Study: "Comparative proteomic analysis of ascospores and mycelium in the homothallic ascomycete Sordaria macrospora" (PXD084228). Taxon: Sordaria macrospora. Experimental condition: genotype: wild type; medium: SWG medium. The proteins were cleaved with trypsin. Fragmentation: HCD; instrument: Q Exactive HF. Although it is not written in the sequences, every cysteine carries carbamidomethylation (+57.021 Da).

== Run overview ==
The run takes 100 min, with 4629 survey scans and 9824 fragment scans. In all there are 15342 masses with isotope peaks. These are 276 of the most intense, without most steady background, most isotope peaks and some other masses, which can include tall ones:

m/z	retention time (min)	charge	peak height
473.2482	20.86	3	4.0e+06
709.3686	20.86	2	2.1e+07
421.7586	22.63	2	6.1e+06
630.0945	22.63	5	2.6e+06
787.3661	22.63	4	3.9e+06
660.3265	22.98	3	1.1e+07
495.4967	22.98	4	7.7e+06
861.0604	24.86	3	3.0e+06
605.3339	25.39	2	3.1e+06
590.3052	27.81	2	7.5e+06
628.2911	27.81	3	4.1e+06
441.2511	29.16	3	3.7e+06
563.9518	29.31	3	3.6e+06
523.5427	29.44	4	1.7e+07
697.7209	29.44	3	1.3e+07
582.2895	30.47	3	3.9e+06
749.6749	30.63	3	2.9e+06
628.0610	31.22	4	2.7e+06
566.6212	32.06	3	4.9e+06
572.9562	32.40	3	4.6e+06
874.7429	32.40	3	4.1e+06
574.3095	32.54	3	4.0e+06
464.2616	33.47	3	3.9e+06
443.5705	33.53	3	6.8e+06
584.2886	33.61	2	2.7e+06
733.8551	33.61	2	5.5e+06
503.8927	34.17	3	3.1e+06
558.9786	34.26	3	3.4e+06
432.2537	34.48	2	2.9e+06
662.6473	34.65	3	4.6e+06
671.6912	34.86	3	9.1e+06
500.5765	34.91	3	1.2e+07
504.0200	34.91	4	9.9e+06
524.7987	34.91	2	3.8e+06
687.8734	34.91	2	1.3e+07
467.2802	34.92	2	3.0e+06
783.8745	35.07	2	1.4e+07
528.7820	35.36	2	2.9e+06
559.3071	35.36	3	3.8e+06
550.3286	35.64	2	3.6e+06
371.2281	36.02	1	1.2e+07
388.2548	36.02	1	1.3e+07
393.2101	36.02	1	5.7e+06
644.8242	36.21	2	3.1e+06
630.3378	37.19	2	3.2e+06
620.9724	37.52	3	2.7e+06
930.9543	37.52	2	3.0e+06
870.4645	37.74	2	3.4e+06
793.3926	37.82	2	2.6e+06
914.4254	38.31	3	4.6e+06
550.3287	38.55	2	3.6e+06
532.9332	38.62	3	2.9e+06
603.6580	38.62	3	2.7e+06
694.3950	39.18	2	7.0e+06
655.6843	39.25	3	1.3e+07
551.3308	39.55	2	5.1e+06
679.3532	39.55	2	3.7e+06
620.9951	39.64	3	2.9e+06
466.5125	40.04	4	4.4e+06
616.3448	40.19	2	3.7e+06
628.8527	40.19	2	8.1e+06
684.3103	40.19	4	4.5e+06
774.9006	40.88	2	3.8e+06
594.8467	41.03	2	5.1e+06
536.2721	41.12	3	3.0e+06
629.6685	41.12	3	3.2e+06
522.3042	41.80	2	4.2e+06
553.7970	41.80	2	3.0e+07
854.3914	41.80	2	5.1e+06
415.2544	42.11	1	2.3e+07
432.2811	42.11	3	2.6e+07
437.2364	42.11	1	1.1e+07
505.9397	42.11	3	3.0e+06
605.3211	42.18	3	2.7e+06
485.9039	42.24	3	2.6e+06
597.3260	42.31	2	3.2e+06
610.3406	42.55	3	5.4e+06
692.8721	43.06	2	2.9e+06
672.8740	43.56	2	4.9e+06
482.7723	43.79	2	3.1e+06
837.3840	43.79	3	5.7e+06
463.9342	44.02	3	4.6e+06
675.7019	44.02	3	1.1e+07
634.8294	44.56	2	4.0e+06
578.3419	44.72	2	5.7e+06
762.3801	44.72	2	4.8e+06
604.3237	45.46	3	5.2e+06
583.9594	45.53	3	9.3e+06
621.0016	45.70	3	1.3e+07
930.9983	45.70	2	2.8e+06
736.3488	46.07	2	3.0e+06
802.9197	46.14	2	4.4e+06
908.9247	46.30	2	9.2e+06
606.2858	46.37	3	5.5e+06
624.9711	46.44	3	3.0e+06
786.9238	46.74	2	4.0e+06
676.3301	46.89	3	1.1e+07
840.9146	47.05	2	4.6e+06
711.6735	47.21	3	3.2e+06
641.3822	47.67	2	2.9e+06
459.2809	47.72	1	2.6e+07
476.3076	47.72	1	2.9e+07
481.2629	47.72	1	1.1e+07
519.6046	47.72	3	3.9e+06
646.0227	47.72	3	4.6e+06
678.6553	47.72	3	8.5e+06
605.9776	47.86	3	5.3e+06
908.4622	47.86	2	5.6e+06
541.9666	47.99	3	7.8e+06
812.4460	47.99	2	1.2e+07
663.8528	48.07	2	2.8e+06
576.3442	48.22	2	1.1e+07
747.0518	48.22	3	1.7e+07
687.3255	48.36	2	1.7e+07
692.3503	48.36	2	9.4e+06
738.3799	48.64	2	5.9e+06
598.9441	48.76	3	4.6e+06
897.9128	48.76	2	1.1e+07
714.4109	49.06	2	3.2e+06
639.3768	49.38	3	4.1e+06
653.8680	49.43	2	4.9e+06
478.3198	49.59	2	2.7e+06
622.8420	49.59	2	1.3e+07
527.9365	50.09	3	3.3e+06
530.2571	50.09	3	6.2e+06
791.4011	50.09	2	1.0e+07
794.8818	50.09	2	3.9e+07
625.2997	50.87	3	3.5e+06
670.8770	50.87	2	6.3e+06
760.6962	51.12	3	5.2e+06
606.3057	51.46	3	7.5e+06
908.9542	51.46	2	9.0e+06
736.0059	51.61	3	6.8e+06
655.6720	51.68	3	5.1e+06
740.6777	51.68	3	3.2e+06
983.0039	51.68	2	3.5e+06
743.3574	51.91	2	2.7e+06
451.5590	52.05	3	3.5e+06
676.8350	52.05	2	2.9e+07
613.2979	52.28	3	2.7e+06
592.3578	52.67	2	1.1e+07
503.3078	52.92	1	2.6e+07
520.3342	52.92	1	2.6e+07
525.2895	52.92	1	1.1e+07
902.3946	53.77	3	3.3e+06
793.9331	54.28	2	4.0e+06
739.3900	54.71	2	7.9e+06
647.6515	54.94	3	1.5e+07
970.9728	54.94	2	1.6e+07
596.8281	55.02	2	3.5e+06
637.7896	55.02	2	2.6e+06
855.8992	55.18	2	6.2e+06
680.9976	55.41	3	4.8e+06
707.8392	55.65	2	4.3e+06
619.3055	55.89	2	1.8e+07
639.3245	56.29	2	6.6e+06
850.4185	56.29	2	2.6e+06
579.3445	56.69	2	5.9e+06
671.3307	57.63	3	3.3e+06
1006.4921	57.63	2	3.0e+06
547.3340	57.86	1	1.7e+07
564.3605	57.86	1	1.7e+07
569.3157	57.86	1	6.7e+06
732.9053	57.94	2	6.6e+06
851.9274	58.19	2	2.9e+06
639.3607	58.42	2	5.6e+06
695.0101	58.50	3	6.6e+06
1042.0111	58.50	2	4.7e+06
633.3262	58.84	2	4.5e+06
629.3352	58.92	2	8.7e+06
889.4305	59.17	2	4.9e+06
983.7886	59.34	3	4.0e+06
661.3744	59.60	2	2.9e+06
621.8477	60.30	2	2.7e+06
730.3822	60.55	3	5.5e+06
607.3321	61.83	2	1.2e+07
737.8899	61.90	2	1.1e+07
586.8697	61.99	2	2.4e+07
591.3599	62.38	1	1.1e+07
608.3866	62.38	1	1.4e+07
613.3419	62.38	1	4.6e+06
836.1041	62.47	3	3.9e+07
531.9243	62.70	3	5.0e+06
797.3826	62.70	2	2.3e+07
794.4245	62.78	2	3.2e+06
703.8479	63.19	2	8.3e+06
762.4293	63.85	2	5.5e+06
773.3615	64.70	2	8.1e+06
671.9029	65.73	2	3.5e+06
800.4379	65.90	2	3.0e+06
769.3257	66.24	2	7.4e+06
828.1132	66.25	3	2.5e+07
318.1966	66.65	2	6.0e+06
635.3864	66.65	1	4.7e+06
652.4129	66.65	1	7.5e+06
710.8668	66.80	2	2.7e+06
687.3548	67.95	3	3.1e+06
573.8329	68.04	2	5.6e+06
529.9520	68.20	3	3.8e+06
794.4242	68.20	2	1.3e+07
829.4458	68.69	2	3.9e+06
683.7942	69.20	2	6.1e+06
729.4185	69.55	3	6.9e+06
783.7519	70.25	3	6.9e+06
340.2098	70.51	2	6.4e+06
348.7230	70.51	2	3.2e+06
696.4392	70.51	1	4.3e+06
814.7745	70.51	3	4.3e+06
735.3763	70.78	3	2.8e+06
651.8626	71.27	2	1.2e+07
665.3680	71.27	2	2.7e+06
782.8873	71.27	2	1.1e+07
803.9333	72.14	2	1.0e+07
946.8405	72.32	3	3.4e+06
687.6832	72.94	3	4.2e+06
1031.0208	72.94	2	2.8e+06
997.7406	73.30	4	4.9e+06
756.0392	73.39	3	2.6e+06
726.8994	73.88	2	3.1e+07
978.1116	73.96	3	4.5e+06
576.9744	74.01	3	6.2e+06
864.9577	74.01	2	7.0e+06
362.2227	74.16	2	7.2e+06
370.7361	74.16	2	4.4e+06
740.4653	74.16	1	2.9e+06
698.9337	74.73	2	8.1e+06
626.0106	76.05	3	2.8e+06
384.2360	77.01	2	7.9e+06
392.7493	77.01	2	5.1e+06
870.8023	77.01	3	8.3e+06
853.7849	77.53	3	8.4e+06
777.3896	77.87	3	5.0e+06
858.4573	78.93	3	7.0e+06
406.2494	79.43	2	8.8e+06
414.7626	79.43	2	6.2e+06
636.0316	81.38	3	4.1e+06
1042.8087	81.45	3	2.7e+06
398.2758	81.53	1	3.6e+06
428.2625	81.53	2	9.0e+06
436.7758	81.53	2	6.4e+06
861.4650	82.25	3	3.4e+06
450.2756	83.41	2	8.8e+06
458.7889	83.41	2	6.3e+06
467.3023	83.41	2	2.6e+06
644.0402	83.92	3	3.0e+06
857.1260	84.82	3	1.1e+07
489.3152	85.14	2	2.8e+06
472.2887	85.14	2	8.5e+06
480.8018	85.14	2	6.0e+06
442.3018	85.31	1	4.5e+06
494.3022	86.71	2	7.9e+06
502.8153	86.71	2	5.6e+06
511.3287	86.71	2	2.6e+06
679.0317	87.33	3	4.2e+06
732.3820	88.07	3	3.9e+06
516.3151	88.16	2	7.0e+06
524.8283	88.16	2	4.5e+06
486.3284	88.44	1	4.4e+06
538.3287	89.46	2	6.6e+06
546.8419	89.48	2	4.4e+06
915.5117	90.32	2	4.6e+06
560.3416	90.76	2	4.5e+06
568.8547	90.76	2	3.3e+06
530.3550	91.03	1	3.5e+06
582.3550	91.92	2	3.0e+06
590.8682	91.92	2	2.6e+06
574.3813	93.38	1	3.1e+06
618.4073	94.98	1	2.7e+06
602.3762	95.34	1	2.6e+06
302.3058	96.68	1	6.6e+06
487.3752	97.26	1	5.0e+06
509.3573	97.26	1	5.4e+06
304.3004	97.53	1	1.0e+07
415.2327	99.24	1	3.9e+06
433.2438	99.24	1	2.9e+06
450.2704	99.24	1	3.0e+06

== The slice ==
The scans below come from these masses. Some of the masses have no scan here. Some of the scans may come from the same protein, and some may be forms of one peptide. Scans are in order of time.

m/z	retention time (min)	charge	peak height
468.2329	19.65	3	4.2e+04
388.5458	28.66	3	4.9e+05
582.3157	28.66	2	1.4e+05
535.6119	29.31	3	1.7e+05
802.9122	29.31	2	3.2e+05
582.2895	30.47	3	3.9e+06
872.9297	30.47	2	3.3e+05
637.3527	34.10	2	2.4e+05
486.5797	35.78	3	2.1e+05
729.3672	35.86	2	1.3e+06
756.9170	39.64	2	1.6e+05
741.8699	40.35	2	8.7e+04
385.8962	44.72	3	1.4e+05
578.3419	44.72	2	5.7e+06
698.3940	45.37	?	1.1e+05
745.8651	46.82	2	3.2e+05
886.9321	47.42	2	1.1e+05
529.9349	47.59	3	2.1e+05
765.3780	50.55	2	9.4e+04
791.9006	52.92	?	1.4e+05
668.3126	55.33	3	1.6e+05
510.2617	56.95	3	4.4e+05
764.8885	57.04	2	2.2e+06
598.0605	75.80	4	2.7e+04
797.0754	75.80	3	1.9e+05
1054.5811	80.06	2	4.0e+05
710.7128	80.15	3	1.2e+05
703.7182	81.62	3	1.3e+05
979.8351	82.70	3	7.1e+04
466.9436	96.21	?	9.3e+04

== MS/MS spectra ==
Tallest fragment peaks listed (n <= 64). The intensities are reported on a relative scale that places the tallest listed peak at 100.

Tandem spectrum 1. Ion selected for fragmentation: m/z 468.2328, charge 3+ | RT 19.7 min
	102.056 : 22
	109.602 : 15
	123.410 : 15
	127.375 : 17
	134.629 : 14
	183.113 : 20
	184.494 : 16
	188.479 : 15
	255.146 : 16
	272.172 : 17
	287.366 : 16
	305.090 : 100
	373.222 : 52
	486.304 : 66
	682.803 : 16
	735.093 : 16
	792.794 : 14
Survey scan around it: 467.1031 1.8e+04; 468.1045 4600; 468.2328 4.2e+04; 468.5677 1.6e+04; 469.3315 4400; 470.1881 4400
Potential peptides:
1. QVSAEADSEITPR (very likely)
From: Eukaryotic translation initiation factor 3 subunit C (NIP1, A0A8S8ZJD4)
Marked peaks:
* 272.172 = y2
* 373.222 = y3
* 486.304 = y4
* 255.146 = y2-NH3
* 102.056 = imm E

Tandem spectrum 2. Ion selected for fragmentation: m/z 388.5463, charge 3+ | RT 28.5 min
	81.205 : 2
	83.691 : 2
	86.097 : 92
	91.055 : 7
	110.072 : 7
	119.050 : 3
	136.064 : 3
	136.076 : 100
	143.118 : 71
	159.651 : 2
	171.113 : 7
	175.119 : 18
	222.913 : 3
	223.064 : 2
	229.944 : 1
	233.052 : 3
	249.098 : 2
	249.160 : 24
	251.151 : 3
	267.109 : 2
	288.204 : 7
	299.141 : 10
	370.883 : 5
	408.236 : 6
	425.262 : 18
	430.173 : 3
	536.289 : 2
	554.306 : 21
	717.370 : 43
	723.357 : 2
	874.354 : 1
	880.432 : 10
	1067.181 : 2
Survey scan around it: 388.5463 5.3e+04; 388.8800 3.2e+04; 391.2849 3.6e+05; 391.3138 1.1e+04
Potential peptides:
1. GLLYYEHLR (near certain)
From: Eukaryotic translation initiation factor 3 subunit C (NIP1, A0A8S8ZJD4)
Marked peaks:
* 175.119 = y1
* 288.204 = y2
* 425.262 = y3
* 554.306 = y4
* 717.370 = y5
* 880.432 = y6
* 171.113 = b2
* 408.236 = y3-NH3
* 536.289 = y4-H2O
* 143.118 = a2
* 249.098 = internal EH-H2O
* 251.151 = internal HL
* 267.109 = internal EH
* 430.173 = internal YEH
* 86.097 = imm L/I
* 110.072 = imm H
* 136.076 = imm Y

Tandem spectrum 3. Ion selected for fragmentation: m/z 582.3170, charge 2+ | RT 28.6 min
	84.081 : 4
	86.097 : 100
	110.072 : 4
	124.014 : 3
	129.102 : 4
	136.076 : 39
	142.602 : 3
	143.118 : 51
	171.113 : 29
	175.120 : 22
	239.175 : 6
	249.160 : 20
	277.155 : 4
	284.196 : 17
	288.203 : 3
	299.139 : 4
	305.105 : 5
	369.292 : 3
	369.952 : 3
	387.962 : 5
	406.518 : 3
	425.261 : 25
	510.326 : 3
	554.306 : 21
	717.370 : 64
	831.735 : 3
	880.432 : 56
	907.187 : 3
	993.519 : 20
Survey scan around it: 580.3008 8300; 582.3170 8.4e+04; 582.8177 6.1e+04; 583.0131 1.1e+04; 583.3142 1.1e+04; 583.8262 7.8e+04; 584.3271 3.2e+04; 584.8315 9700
Same neutral mass as scan 2, in a different charge state and at about the same time. Shared peaks include that scan's b2, y1, y2, y3, y4, y5 and y6.
Potential peptides:
1. GLLYYEHLR (near certain)
From: Eukaryotic translation initiation factor 3 subunit C (NIP1, A0A8S8ZJD4)
Marked peaks:
* 175.120 = y1
* 288.203 = y2
* 425.261 = y3
* 554.306 = y4
* 717.370 = y5
* 880.432 = y6
* 993.519 = y7
* 171.113 = b2
* 284.196 = b3
* 143.118 = a2
* 249.160 = internal LY-CO
* 277.155 = internal LY
* 86.097 = imm L/I
* 110.072 = imm H
* 136.076 = imm Y

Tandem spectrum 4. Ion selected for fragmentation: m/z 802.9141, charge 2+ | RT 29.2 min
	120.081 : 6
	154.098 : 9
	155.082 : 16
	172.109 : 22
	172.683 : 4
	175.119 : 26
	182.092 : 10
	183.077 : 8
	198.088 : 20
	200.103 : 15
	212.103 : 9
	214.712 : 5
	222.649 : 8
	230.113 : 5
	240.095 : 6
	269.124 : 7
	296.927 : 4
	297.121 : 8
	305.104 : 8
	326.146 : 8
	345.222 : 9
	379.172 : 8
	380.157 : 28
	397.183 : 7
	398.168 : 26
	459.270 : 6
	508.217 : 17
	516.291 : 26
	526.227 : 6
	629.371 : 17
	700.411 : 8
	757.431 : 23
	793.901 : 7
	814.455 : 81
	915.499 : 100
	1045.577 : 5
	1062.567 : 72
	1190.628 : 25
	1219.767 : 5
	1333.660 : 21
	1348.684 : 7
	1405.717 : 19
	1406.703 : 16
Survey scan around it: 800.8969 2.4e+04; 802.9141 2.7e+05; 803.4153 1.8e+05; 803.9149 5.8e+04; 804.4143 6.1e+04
Potential peptides:
1. QAGGTQFTGGALGNAVR (near certain)
From: Eukaryotic translation initiation factor 3 subunit C (NIP1, A0A8S8ZJD4)
Marked peaks:
* 175.119 = y1
* 345.222 = y3
* 459.270 = y4
* 516.291 = y5
* 629.371 = y6
* 700.411 = y7
* 757.431 = y8
* 814.455 = y9
* 915.499 = y10
* 1062.567 = y11
* 1190.628 = y12
* 1348.684 = y14
* 1405.717 = y15
* 200.103 = b2
* 182.092 = b2-H2O
* 183.077 = b2-NH3
* 240.095 = b3-NH3
* 297.121 = b4-NH3
* 397.183 = b5-H2O
* 398.168 = b5-NH3
* 526.227 = b6-NH3
* 172.109 = a2
* 793.901 = p-H2O^2
* 212.103 = internal TQ-H2O
* 230.113 = internal TQ
* 120.081 = imm F

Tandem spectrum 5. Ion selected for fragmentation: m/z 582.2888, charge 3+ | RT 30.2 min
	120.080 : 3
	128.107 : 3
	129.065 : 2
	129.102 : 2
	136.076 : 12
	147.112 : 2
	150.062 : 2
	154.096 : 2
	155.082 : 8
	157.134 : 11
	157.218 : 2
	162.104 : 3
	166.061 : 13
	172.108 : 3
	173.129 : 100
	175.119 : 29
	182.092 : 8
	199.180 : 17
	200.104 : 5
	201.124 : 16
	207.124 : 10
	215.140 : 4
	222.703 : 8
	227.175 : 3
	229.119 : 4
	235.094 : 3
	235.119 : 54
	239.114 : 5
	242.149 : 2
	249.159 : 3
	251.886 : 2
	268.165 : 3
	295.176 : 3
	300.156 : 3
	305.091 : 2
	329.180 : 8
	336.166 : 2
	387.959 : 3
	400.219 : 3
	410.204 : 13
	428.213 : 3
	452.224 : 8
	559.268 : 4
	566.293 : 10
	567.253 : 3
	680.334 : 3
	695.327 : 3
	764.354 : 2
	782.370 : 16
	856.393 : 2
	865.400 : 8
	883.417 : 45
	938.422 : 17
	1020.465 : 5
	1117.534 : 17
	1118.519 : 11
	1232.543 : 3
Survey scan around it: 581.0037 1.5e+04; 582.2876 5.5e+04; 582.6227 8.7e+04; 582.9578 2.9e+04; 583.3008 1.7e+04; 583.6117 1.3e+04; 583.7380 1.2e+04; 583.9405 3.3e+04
Potential peptides:
1. SLQAIDPHTSEYIDR (near certain)
From: Eukaryotic translation initiation factor 3 subunit C (NIP1, A0A8S8ZJD4)
Marked peaks:
* 175.119 = y1
* 566.293 = y4
* 695.327 = y5
* 782.370 = y6
* 883.417 = y7
* 1020.465 = y8
* 1117.534 = y9
* 559.268 = y9^2
* 1232.543 = y10
* 201.124 = b2
* 329.180 = b3
* 400.219 = b4
* 764.354 = y6-H2O
* 865.400 = y7-H2O
* 173.129 = a2
* 172.108 = internal QA-CO
* 200.104 = internal QA
* 207.124 = internal PH-CO
* 229.119 = internal ID
* 235.119 = internal PH
* 239.114 = internal HT
* 242.149 = internal LQ
* 300.156 = internal AID
* 336.166 = internal PHT
* 428.213 = internal QAID
* 136.076 = imm Y

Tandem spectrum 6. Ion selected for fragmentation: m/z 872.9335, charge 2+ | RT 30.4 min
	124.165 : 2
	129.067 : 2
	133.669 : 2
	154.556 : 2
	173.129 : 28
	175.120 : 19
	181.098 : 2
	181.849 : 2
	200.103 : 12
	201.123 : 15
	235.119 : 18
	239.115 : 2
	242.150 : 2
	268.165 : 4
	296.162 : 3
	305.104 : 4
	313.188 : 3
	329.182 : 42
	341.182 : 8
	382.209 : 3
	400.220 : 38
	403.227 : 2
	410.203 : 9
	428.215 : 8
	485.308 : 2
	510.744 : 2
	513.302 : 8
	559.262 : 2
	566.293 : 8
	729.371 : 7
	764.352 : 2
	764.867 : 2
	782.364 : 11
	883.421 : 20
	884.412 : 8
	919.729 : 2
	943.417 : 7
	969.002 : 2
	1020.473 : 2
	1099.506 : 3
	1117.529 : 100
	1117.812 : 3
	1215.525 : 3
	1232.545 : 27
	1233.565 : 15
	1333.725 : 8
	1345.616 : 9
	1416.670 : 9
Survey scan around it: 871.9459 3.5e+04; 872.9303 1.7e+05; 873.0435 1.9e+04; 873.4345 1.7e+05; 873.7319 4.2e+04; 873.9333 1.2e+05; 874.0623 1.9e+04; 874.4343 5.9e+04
Same neutral mass as scan 5, at another charge and at about the same time. Shared peaks include that scan's y1, y4, y6, y7, y8, y9, y9^2 and y10.
Potential peptides:
1. SLQAIDPHTSEYIDR (near certain)
From: Eukaryotic translation initiation factor 3 subunit C (NIP1, A0A8S8ZJD4)
Marked peaks:
* 175.120 = y1
* 403.227 = y3
* 566.293 = y4
* 782.364 = y6
* 883.421 = y7
* 1020.473 = y8
* 510.744 = y8^2
* 1117.529 = y9
* 559.262 = y9^2
* 1232.545 = y10
* 1345.616 = y11
* 1416.670 = y12
* 201.123 = b2
* 329.182 = b3
* 400.220 = b4
* 513.302 = b5
* 764.352 = y6-H2O
* 1099.506 = y9-H2O
* 1215.525 = y10-NH3
* 382.209 = b4-H2O
* 173.129 = a2
* 485.308 = a5
* 200.103 = internal QA
* 235.119 = internal PH
* 239.115 = internal HT
* 242.150 = internal LQ
* 313.188 = internal LQA
* 428.215 = internal QAID

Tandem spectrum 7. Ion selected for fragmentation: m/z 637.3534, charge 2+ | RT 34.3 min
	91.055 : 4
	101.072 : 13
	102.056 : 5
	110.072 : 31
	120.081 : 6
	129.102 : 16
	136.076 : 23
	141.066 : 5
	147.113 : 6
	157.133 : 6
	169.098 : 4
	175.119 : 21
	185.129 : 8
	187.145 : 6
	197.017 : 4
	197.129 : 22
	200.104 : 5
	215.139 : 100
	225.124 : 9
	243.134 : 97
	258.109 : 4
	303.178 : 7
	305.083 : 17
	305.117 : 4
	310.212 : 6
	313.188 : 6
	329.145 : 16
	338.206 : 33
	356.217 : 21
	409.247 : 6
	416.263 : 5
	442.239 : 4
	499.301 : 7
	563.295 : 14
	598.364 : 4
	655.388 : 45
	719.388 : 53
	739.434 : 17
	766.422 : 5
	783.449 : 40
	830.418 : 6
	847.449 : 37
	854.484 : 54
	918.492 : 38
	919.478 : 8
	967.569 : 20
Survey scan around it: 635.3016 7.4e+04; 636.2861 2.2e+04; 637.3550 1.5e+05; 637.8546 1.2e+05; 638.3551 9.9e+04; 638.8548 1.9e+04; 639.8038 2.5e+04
Potential peptides:
1. ELLAQGVM[Oxidation]IQR (near certain)
From: Eukaryotic translation initiation factor 3 subunit C (NIP1, A0A8S8ZJD4)
Marked peaks:
* 175.119 = y1
* 303.178 = y2
* 416.263 = y3
* 563.295 = y4
* 719.388 = y6
* 847.449 = y7
* 918.492 = y8
* 243.134 = b2
* 356.217 = b3
* 499.301 = y4-CH4SO
* 598.364 = y5-CH4SO
* 655.388 = y6-CH4SO
* 783.449 = y7-CH4SO
* 830.418 = y7-NH3
* 854.484 = y8-CH4SO
* 967.569 = y9-CH4SO
* 225.124 = b2-H2O
* 338.206 = b3-H2O
* 409.247 = b4-H2O
* 102.056 = a1
* 215.139 = a2
* 157.133 = internal LA-CO
* 185.129 = internal LA
* 200.104 = internal AQ
* 313.188 = internal LAQ
* 101.072 = imm Q

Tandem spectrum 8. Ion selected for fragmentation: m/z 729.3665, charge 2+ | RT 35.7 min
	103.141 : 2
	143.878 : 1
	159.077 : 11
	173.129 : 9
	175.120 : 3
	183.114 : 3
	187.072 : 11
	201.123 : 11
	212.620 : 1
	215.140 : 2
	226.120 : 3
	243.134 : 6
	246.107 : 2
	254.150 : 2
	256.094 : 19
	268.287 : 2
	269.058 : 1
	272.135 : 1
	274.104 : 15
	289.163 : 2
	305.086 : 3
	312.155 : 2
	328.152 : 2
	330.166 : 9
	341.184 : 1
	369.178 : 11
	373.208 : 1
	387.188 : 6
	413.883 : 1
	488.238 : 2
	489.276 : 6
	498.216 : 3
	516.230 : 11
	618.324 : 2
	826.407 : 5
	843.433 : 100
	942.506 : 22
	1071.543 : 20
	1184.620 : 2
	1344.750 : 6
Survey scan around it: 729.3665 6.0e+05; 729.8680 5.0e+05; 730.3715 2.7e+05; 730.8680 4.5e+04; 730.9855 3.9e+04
Potential peptides:
1. DASLEVPQESLNR (near certain)
From: Eukaryotic translation initiation factor 3 subunit C (NIP1, A0A8S8ZJD4)
Marked peaks:
* 175.120 = y1
* 289.163 = y2
* 489.276 = y4
* 618.324 = y5
* 843.433 = y7
* 942.506 = y8
* 1071.543 = y9
* 1184.620 = y10
* 187.072 = b2
* 274.104 = b3
* 387.188 = b4
* 516.230 = b5
* 272.135 = y2-NH3
* 826.407 = y7-NH3
* 256.094 = b3-H2O
* 369.178 = b4-H2O
* 498.216 = b5-H2O
* 159.077 = a2
* 246.107 = a3
* 488.238 = a5
* 173.129 = internal SL-CO
* 183.114 = internal SL-H2O
* 201.123 = internal SL
* 215.140 = internal LE-CO
* 226.120 = internal PQ
* 243.134 = internal LE
* 312.155 = internal SLE-H2O
* 330.166 = internal SLE

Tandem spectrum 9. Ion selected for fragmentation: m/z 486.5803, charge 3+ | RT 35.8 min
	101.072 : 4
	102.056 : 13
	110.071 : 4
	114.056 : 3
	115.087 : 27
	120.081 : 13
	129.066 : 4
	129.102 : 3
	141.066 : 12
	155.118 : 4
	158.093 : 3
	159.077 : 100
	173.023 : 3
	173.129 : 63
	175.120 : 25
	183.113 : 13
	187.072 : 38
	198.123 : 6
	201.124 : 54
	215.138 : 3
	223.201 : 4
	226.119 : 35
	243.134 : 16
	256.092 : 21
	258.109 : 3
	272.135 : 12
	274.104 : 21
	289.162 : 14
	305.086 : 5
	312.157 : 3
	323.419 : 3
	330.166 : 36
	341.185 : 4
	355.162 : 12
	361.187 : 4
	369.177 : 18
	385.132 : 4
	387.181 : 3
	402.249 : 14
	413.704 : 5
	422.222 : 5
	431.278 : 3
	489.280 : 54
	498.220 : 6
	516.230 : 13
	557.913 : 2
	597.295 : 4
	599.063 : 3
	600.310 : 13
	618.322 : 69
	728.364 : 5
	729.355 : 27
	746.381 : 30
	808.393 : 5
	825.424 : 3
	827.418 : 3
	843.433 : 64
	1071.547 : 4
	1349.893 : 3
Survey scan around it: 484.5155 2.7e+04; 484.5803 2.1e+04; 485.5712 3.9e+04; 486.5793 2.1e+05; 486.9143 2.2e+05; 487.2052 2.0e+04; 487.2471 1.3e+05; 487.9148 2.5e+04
The same neutral mass as scan 8, at another charge and at about the same time. The peaks in common include scan 8's b3, b5, y1, y2, y4, y5, y7 and y9.
Potential peptides:
1. DASLEVPQESLNR (near certain)
From: Eukaryotic translation initiation factor 3 subunit C (NIP1, A0A8S8ZJD4)
Marked peaks:
* 175.120 = y1
* 289.162 = y2
* 402.249 = y3
* 489.280 = y4
* 618.322 = y5
* 746.381 = y6
* 843.433 = y7
* 422.222 = y7^2
* 1071.547 = y9
* 187.072 = b2
* 274.104 = b3
* 516.230 = b5
* 158.093 = y1-NH3
* 272.135 = y2-NH3
* 600.310 = y5-H2O
* 728.364 = y6-H2O
* 729.355 = y6-NH3
* 825.424 = y7-H2O
* 413.704 = y7-NH3^2
* 256.092 = b3-H2O
* 369.177 = b4-H2O
* 498.220 = b5-H2O
* 597.295 = b6-H2O
* 159.077 = a2
* 173.129 = internal SL-CO
* 183.113 = internal SL-H2O
* 198.123 = internal PQ-CO
* 201.124 = internal SL
* 215.138 = internal LE-CO
* 226.119 = internal PQ
* 243.134 = internal LE
* 258.109 = internal QE
* 312.157 = internal SLE-H2O
* 330.166 = internal SLE
* 355.162 = internal PQE
* 101.072 = imm Q
* 102.056 = imm E

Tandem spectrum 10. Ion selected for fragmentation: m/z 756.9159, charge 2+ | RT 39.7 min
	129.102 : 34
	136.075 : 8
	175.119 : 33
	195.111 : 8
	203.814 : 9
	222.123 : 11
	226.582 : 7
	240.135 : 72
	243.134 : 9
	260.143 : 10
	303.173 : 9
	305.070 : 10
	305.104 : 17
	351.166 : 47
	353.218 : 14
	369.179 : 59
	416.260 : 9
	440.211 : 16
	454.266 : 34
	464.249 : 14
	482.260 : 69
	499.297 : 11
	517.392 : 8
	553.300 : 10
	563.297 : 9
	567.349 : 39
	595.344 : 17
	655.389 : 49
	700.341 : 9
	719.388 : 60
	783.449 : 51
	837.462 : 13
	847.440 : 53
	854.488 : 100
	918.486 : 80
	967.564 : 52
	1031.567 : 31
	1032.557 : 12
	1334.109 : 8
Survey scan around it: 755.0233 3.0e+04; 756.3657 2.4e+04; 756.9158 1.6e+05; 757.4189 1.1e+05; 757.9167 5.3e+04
Against scan 7, this peptide measures about 239.12 Da heavier. Shared peaks include that scan's y1, y2, y3, y4, y6, y7 and y8. Moved by the same mass: scan 7's b2 to 482.260 (b4 here), b3 to 595.344 (b5 here).
Potential peptides:
1. [Gln->pyro-Glu]-QKELLAQGVM[Oxidation]IQR (near certain)
From: Eukaryotic translation initiation factor 3 subunit C (NIP1, A0A8S8ZJD4)
Marked peaks:
* 175.119 = y1
* 303.173 = y2
* 416.260 = y3
* 563.297 = y4
* 719.388 = y6
* 847.440 = y7
* 918.486 = y8
* 1031.567 = y9
* 240.135 = b2
* 369.179 = b3
* 482.260 = b4
* 595.344 = b5
* 499.297 = y4-CH4SO
* 655.389 = y6-CH4SO
* 783.449 = y7-CH4SO
* 854.488 = y8-CH4SO
* 967.564 = y9-CH4SO
* 222.123 = b2-H2O
* 351.166 = b3-H2O
* 464.249 = b4-H2O
* 454.266 = a4
* 567.349 = a5
* 243.134 = internal EL

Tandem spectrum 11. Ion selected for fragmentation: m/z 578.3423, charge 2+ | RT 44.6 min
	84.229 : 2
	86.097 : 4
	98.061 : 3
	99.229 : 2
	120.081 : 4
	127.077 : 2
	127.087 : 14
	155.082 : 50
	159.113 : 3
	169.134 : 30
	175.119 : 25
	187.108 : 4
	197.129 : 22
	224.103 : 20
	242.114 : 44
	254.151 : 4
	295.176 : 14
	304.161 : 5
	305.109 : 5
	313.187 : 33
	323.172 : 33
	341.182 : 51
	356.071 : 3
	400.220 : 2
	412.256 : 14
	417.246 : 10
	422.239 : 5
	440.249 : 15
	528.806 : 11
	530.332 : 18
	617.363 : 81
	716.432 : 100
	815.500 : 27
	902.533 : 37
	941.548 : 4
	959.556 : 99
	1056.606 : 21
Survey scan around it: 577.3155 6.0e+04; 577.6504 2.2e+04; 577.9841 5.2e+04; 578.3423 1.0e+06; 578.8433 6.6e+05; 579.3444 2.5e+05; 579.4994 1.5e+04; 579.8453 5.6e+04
Potential peptides:
1. VPGSVVSLIER (near certain)
From: Eukaryotic translation initiation factor 3 subunit C (NIP1, A0A8S8ZJD4)
Marked peaks:
* 175.119 = y1
* 304.161 = y2
* 417.246 = y3
* 530.332 = y4
* 617.363 = y5
* 716.432 = y6
* 815.500 = y7
* 902.533 = y8
* 959.556 = y9
* 1056.606 = y10
* 528.806 = y10^2
* 197.129 = b2
* 254.151 = b3
* 341.182 = b4
* 440.249 = b5
* 400.220 = y3-NH3
* 941.548 = y9-H2O
* 323.172 = b4-H2O
* 422.239 = b5-H2O
* 169.134 = a2
* 313.187 = a4
* 412.256 = a5
* 127.087 = internal PG-CO
* 155.082 = internal PG
* 159.113 = internal SV-CO
* 187.108 = internal SV
* 224.103 = internal PGS-H2O
* 242.114 = internal PGS
* 86.097 = imm L/I

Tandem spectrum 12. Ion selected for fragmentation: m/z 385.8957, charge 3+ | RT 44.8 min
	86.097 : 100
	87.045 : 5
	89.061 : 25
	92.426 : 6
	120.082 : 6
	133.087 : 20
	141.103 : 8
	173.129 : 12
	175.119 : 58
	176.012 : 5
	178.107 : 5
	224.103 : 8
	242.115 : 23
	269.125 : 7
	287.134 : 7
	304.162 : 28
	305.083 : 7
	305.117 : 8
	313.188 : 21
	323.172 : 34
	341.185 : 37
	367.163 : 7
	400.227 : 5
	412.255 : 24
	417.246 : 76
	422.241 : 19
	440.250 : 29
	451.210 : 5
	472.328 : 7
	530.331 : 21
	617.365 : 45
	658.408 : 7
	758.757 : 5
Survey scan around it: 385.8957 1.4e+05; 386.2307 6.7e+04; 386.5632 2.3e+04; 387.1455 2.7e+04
Same neutral mass as scan 11, at another charge and at about the same time. The peaks in common include scan 11's b4, b5, y1, y2, y3, y4 and y5.
Potential peptides:
1. VPGSVVSLIER (near certain)
From: Eukaryotic translation initiation factor 3 subunit C (NIP1, A0A8S8ZJD4)
Marked peaks:
* 175.119 = y1
* 304.162 = y2
* 417.246 = y3
* 530.331 = y4
* 617.365 = y5
* 341.185 = b4
* 440.250 = b5
* 287.134 = y2-NH3
* 323.172 = b4-H2O
* 422.241 = b5-H2O
* 313.188 = a4
* 412.255 = a5
* 224.103 = internal PGS-H2O
* 242.115 = internal PGS
* 86.097 = imm L/I

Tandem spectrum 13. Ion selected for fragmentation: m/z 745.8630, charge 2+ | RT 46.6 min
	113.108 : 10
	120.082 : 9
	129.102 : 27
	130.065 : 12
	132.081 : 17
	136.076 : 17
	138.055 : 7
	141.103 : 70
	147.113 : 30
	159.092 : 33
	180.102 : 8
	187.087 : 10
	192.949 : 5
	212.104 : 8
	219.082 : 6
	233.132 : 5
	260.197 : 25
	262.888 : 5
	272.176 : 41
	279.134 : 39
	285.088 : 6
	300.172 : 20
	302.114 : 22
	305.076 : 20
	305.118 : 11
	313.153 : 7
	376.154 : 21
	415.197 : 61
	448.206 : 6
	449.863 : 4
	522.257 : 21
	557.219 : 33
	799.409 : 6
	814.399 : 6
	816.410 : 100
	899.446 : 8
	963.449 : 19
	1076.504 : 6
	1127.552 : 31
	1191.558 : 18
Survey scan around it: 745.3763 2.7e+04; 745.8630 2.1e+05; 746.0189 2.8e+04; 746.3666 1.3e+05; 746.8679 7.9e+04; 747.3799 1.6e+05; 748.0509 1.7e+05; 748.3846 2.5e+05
Potential peptides:
1. IWDLM[Oxidation]PNTEDIK (near certain)
From: Eukaryotic translation initiation factor 3 subunit C (NIP1, A0A8S8ZJD4)
Marked peaks:
* 147.113 = y1
* 260.197 = y2
* 816.410 = y7
* 963.449 = y8
* 1191.558 = y10
* 300.172 = b2
* 415.197 = b3
* 129.102 = y1-H2O
* 899.446 = y8-CH4SO
* 272.176 = a2
* 212.104 = internal PN
* 302.114 = internal WD
* 313.153 = internal PNT
* 376.154 = internal DLM[Oxidation]
* 557.219 = internal PNTED
* 159.092 = imm W

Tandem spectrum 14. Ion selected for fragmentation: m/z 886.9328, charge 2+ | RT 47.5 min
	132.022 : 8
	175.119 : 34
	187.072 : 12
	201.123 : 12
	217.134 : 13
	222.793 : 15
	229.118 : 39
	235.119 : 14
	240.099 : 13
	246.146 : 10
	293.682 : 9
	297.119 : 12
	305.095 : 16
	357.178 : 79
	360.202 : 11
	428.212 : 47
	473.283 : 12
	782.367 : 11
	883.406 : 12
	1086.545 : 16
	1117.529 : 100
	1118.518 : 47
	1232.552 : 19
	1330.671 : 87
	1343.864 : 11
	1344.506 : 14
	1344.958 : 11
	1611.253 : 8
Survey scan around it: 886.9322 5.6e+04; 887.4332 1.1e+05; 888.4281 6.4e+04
Compared with scan 6, the neutral mass is about 28.00 Da heavier. Shared peaks include scan 6's y1, y6, y7, y9 and y10. Shifted by that mass: scan 6's b2 to 229.118, b3 to 357.178, b4 to 428.212.
Potential peptides:
1. [Formyl]-SLQAIDPHTSEYIDR (likely)
2. S[Formyl]LQAIDPHTSEYIDR (long shot)
Positional isomers that this scan does not fully resolve.
From: Eukaryotic translation initiation factor 3 subunit C (NIP1, A0A8S8ZJD4)
Marked peaks (top candidate):
* 175.119 = y1
* 782.367 = y6
* 883.406 = y7
* 1117.529 = y9
* 1232.552 = y10
* 229.118 = b2
* 357.178 = b3
* 428.212 = b4
* 201.123 = a2
* 235.119 = internal PH

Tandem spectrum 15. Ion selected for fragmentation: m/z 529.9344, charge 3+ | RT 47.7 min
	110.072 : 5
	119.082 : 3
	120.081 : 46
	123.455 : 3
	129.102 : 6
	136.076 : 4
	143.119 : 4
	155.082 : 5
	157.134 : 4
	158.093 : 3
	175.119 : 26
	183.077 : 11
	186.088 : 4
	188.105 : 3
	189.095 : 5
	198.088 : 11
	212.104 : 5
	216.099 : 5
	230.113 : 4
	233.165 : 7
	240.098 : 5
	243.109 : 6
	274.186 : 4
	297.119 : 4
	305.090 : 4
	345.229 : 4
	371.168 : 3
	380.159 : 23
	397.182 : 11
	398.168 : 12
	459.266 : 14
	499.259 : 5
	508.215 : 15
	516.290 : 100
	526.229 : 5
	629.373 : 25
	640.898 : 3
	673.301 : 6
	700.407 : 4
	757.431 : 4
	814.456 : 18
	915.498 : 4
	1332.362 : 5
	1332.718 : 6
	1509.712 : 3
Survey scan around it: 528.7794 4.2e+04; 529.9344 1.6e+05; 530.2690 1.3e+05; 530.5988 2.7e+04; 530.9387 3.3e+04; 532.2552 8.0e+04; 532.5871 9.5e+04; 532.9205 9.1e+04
Against scan 4, this peptide measures about 17.03 Da lighter. The peaks in common include scan 4's y3, y4, y5, y6, y7, y8, y9 and y10. Shifted by that mass: that scan's b2 to 183.077.
Potential peptides:
1. [Gln->pyro-Glu]-QAGGTQFTGGALGNAVR (near certain)
From: Eukaryotic translation initiation factor 3 subunit C (NIP1, A0A8S8ZJD4)
Marked peaks:
* 175.119 = y1
* 274.186 = y2
* 345.229 = y3
* 459.266 = y4
* 516.290 = y5
* 629.373 = y6
* 700.407 = y7
* 757.431 = y8
* 814.456 = y9
* 915.498 = y10
* 183.077 = b2
* 240.098 = b3
* 297.119 = b4
* 398.168 = b5
* 526.229 = b6
* 673.301 = b7
* 158.093 = y1-NH3
* 499.259 = y5-NH3
* 380.159 = b5-H2O
* 508.215 = b6-H2O
* 155.082 = a2
* 212.104 = a3
* 186.088 = internal NA
* 198.088 = internal GGT-H2O
* 216.099 = internal GGT
* 230.113 = internal TQ
* 243.109 = internal GNA
* 120.081 = imm F

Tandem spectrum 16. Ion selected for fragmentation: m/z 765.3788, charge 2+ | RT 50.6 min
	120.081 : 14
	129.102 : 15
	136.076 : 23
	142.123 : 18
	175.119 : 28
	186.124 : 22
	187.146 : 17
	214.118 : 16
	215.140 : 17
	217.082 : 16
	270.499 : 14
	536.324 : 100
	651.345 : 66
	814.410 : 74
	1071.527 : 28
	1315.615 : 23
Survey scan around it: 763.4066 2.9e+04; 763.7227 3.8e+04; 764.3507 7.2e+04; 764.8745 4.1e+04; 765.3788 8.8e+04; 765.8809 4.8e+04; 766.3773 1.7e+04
Potential peptides:
1. LTDEGSLYN[Deamidated]TIFR (near certain)
From: Eukaryotic translation initiation factor 3 subunit C (NIP1, A0A8S8ZJD4)
Marked peaks:
* 175.119 = y1
* 536.324 = y4
* 651.345 = y5
* 814.410 = y6
* 1315.615 = y11
* 215.140 = b2
* 187.146 = a2
* 217.082 = internal TD
* 120.081 = imm F
* 136.076 = imm Y

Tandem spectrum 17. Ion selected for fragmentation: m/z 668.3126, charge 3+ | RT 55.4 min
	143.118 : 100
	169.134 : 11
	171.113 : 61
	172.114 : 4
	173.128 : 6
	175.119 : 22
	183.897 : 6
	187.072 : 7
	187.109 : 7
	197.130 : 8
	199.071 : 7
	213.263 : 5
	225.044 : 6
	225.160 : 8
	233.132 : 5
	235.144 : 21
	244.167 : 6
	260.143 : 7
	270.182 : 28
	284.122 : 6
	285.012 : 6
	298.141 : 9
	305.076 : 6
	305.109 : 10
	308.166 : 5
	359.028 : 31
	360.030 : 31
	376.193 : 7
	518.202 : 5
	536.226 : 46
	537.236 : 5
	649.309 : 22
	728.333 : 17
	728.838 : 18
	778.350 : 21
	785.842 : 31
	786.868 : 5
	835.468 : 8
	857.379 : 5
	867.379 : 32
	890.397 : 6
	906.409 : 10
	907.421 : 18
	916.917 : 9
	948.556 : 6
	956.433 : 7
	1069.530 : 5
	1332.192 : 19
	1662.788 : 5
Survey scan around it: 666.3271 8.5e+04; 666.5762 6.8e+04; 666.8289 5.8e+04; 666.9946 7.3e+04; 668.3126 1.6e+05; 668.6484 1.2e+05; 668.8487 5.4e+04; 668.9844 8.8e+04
Potential peptides:
1. GLVYDAQNTLQEICGSGR + a sodium ion in place of a proton (+21.982 Da) (site open) (very likely)
From: Eukaryotic translation initiation factor 3 subunit C (NIP1, A0A8S8ZJD4)
Marked peaks:
* 175.119 = y1
* 376.193 = y4
* 536.226 = y5
* 649.309 = y6
* 778.350 = y7
* 906.409 = y8
* 785.842 = y14^2
* 867.379 = y15^2
* 916.917 = y16^2
* 171.113 = b2
* 270.182 = b3
* 143.118 = a2
* 172.114 = b2 13C

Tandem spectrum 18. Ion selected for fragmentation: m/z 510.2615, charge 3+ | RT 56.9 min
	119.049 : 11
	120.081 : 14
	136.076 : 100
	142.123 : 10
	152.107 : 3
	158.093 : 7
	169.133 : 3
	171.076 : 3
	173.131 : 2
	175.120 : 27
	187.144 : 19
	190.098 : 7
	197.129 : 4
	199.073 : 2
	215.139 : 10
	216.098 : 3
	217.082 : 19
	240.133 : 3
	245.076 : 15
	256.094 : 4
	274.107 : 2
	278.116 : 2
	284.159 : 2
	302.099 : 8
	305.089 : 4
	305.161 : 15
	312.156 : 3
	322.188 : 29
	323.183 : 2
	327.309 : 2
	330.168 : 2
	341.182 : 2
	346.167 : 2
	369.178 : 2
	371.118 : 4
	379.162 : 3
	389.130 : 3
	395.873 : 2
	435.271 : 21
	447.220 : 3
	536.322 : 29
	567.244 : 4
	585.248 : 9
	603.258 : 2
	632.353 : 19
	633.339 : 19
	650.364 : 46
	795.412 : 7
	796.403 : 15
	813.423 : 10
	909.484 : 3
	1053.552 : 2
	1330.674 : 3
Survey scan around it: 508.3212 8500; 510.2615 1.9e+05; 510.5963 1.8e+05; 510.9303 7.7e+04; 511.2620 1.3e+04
Relative to scan 16, the neutral mass is about 0.98 Da lighter. The peaks in common include that scan's b2, y1 and y4. Moved by the same mass: that scan's y5 to 650.364, y6 to 813.423.
Potential peptides:
1. LTDEGSLYNTIFR (near certain)
From: Eukaryotic translation initiation factor 3 subunit C (NIP1, A0A8S8ZJD4)
Marked peaks:
* 175.120 = y1
* 322.188 = y2
* 435.271 = y3
* 536.322 = y4
* 650.364 = y5
* 813.423 = y6
* 215.139 = b2
* 330.168 = b3
* 603.258 = b6
* 158.093 = y1-NH3
* 305.161 = y2-NH3
* 632.353 = y5-H2O
* 633.339 = y5-NH3
* 795.412 = y6-H2O
* 796.403 = y6-NH3
* 909.484 = y7-NH3
* 1053.552 = y9-NH3
* 197.129 = b2-H2O
* 312.156 = b3-H2O
* 585.248 = b6-H2O
* 187.144 = a2
* 199.073 = internal TD-H2O
* 216.098 = internal NT
* 217.082 = internal TD
* 245.076 = internal DE
* 278.116 = internal YN
* 302.099 = internal DEG
* 379.162 = internal YNT
* 389.130 = internal DEGS
* 120.081 = imm F
* 136.076 = imm Y

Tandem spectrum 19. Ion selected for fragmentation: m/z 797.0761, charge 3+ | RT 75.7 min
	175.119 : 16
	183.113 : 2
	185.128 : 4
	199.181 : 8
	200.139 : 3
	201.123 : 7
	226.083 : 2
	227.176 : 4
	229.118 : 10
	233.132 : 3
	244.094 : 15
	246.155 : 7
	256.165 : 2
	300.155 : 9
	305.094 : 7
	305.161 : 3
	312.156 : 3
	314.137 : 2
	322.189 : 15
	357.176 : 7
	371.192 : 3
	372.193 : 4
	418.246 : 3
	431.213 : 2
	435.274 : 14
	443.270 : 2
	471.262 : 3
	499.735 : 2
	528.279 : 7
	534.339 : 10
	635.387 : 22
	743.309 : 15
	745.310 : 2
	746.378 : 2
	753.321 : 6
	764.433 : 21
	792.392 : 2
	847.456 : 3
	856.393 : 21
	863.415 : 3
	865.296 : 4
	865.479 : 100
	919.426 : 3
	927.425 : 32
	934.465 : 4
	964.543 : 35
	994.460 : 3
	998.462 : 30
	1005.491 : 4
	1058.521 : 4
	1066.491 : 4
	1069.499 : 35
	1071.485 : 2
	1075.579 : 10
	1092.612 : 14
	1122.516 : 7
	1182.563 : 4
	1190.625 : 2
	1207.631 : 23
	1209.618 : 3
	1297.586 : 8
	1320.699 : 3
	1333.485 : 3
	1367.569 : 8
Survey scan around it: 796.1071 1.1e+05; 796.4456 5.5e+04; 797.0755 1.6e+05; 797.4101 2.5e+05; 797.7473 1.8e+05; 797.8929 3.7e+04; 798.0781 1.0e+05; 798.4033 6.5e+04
Potential peptides:
1. M[Oxidation]ISHEELAAALDQVTETVIFR (near certain)
From: Eukaryotic translation initiation factor 3 subunit C (NIP1, A0A8S8ZJD4)
Marked peaks:
* 175.119 = y1
* 322.189 = y2
* 435.274 = y3
* 534.339 = y4
* 635.387 = y5
* 764.433 = y6
* 865.479 = y7
* 964.543 = y8
* 1092.612 = y9
* 1207.631 = y10
* 1320.699 = y11
* 743.309 = b6
* 856.393 = b7
* 927.425 = b8
* 998.462 = b9
* 499.735 = b9^2
* 1069.499 = b10
* 1182.563 = b11
* 1297.586 = b12
* 305.161 = y2-NH3
* 418.246 = y3-NH3
* 847.456 = y7-H2O
* 1075.579 = y9-NH3
* 1190.625 = y10-NH3
* 792.392 = b7-CH4SO
* 934.465 = b9-CH4SO
* 919.426 = b17-H2O^2
* 233.132 = a2
* 183.113 = internal IS-H2O
* 185.128 = internal LA
* 201.123 = internal IS
* 229.118 = internal LD
* 244.094 = internal DQ
* 256.165 = internal LAA
* 300.155 = internal ALD
* 357.176 = internal LDQ
* 371.192 = internal AALD
* 431.213 = internal VTET

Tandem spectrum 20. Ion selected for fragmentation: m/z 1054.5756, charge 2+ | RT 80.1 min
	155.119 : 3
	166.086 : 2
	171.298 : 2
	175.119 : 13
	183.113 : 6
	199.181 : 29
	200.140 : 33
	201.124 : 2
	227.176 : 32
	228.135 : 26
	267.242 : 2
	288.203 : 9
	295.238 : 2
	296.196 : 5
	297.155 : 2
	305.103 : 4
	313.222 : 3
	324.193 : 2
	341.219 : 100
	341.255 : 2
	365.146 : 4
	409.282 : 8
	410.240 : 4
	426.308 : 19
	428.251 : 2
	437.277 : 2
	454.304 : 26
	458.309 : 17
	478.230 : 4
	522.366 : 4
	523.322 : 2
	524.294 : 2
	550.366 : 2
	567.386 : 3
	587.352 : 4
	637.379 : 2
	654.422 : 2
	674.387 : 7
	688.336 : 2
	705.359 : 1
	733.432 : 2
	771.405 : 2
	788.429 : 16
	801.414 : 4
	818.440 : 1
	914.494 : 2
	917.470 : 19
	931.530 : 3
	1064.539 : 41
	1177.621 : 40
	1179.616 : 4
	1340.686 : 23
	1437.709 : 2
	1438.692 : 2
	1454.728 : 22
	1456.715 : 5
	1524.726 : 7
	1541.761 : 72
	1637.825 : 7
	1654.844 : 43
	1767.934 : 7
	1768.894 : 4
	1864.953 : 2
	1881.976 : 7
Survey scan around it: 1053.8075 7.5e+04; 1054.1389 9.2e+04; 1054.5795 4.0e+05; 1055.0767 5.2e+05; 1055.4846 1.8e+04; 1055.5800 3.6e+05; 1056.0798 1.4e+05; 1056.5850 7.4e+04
Potential peptides:
1. LINILSNYLFENSEGIIR (near certain)
From: Eukaryotic translation initiation factor 3 subunit C (NIP1, A0A8S8ZJD4)
Marked peaks:
* 175.119 = y1
* 288.203 = y2
* 458.309 = y4
* 587.352 = y5
* 674.387 = y6
* 788.429 = y7
* 917.470 = y8
* 1064.539 = y9
* 1177.621 = y10
* 1340.686 = y11
* 1454.728 = y12
* 1541.761 = y13
* 1654.844 = y14
* 1767.934 = y15
* 1881.976 = y16
* 227.176 = b2
* 341.219 = b3
* 454.304 = b4
* 567.386 = b5
* 654.422 = b6
* 931.530 = b8
* 771.405 = y7-NH3
* 1437.709 = y12-NH3
* 1524.726 = y13-NH3
* 1637.825 = y14-NH3
* 1864.953 = y16-NH3
* 324.193 = b3-NH3
* 437.277 = b4-NH3
* 550.366 = b5-NH3
* 914.494 = b8-NH3
* 199.181 = a2
* 313.222 = a3
* 426.308 = a4
* 183.113 = internal LS-H2O
* 200.140 = internal IN-CO
* 201.124 = internal LS
* 228.135 = internal IN
* 365.146 = internal SNY
* 428.251 = internal NILS
* 478.230 = internal LSNY

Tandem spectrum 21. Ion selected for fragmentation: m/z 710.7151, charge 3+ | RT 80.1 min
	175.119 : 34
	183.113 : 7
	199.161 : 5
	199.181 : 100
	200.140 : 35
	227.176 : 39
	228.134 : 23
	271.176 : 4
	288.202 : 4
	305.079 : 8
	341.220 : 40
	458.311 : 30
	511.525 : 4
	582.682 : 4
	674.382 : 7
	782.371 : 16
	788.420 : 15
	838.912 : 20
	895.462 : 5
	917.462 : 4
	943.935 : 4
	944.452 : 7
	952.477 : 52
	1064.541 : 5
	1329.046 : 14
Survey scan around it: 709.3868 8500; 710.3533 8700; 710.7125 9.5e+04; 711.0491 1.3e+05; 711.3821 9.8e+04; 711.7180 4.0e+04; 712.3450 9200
Potential peptides: unassigned

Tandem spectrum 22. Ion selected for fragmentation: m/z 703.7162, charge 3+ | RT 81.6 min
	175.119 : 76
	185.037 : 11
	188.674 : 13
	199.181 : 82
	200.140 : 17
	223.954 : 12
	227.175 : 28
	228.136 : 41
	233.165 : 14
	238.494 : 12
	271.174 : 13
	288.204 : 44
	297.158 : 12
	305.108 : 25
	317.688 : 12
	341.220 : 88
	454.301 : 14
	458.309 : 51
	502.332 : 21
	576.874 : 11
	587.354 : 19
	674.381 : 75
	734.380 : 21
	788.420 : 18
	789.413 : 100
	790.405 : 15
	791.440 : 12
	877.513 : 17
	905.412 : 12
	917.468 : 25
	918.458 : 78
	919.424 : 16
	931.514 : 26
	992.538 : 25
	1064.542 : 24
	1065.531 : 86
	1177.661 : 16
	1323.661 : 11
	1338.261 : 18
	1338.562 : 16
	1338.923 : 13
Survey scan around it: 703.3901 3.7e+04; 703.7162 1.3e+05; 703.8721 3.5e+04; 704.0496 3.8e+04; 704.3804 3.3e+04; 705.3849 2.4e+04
Compared with scan 20, the neutral mass is about 0.99 Da heavier. Shared peaks include that scan's b3, b4, b8, y1, y2, y4, y5 and y6. Shifted by that mass: scan 20's y7 to 789.413, y8 to 918.458, y9 to 1065.531.
Potential peptides:
1. LINILSNYLFEN[Deamidated]SEGIIR (near certain)
From: Eukaryotic translation initiation factor 3 subunit C (NIP1, A0A8S8ZJD4)
Marked peaks:
* 175.119 = y1
* 288.204 = y2
* 458.309 = y4
* 587.354 = y5
* 674.381 = y6
* 789.413 = y7
* 918.458 = y8
* 1065.531 = y9
* 227.175 = b2
* 341.220 = b3
* 454.301 = b4
* 931.514 = b8
* 271.174 = y2-NH3
* 1323.661 = y11-H2O
* 199.181 = a2
* 200.140 = internal IN-CO
* 228.136 = internal IN

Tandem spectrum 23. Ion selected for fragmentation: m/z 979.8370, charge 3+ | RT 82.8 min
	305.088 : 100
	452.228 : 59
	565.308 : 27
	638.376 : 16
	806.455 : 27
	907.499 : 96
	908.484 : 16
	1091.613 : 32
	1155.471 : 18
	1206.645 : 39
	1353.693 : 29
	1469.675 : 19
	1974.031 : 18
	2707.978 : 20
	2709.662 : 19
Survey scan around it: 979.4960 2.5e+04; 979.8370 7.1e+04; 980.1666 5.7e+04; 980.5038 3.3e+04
Potential peptides:
1. DLM[Oxidation]LTSHLQETIANFDIATQILYNR picked at isotope +1 (very likely)
From: Eukaryotic translation initiation factor 3 subunit C (NIP1, A0A8S8ZJD4)
Marked peaks:
* 452.228 = y3
* 565.308 = y4
* 806.455 = y6
* 907.499 = y7
* 1091.613 = y9
* 1206.645 = y10
* 1353.693 = y11

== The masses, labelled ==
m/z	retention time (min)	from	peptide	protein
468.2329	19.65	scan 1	QVSAEADSEITPR	NIP1
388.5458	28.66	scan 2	GLLYYEHLR	NIP1
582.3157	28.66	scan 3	GLLYYEHLR	NIP1
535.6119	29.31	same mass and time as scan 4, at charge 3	QAGGTQFTGGALGNAVR	NIP1
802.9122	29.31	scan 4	QAGGTQFTGGALGNAVR	NIP1
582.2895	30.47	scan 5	SLQAIDPHTSEYIDR	NIP1
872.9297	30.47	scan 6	SLQAIDPHTSEYIDR	NIP1
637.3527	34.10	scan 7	ELLAQGVM[Oxidation]IQR	NIP1
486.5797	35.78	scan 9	DASLEVPQESLNR	NIP1
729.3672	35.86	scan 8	DASLEVPQESLNR	NIP1
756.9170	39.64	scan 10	[Gln->pyro-Glu]-QKELLAQGVM[Oxidation]IQR	NIP1
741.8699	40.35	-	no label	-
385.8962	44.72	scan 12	VPGSVVSLIER	NIP1
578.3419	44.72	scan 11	VPGSVVSLIER	NIP1
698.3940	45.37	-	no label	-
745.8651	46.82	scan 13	IWDLM[Oxidation]PNTEDIK	NIP1
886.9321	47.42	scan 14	[Formyl]-SLQAIDPHTSEYIDR (site uncertain)	NIP1
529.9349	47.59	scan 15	[Gln->pyro-Glu]-QAGGTQFTGGALGNAVR	NIP1
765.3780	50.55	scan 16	LTDEGSLYN[Deamidated]TIFR	NIP1
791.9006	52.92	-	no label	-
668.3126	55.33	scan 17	GLVYDAQNTLQEICGSGR plus a sodium ion in place of a proton (+21.982 Da), site not determined	NIP1
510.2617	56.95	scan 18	LTDEGSLYNTIFR	NIP1
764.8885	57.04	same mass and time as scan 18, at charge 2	LTDEGSLYNTIFR	NIP1
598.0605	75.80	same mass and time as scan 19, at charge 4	M[Oxidation]ISHEELAAALDQVTETVIFR	NIP1
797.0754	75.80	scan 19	M[Oxidation]ISHEELAAALDQVTETVIFR	NIP1
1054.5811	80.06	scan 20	LINILSNYLFENSEGIIR	NIP1
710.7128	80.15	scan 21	no label	-
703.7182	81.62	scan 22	LINILSNYLFEN[Deamidated]SEGIIR	NIP1
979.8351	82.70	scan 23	DLM[Oxidation]LTSHLQETIANFDIATQILYNR picked at isotope +1	NIP1
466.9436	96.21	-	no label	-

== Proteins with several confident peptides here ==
- Scans 1, 2, 3, 4, 5, 6, 7, 8, 9, 10, 11, 12, 13, 14, 15, 16, 17, 18, 19, 20, 22 and 23: 14 peptides of Eukaryotic translation initiation factor 3 subunit C (NIP1, A0A8S8ZJD4). These scans cover residues 377-387, 395-431, 433-445, 472-484, 493-510, 532-556, 569-599, 708-719, 768-788 and 859-875 of its 876 residues.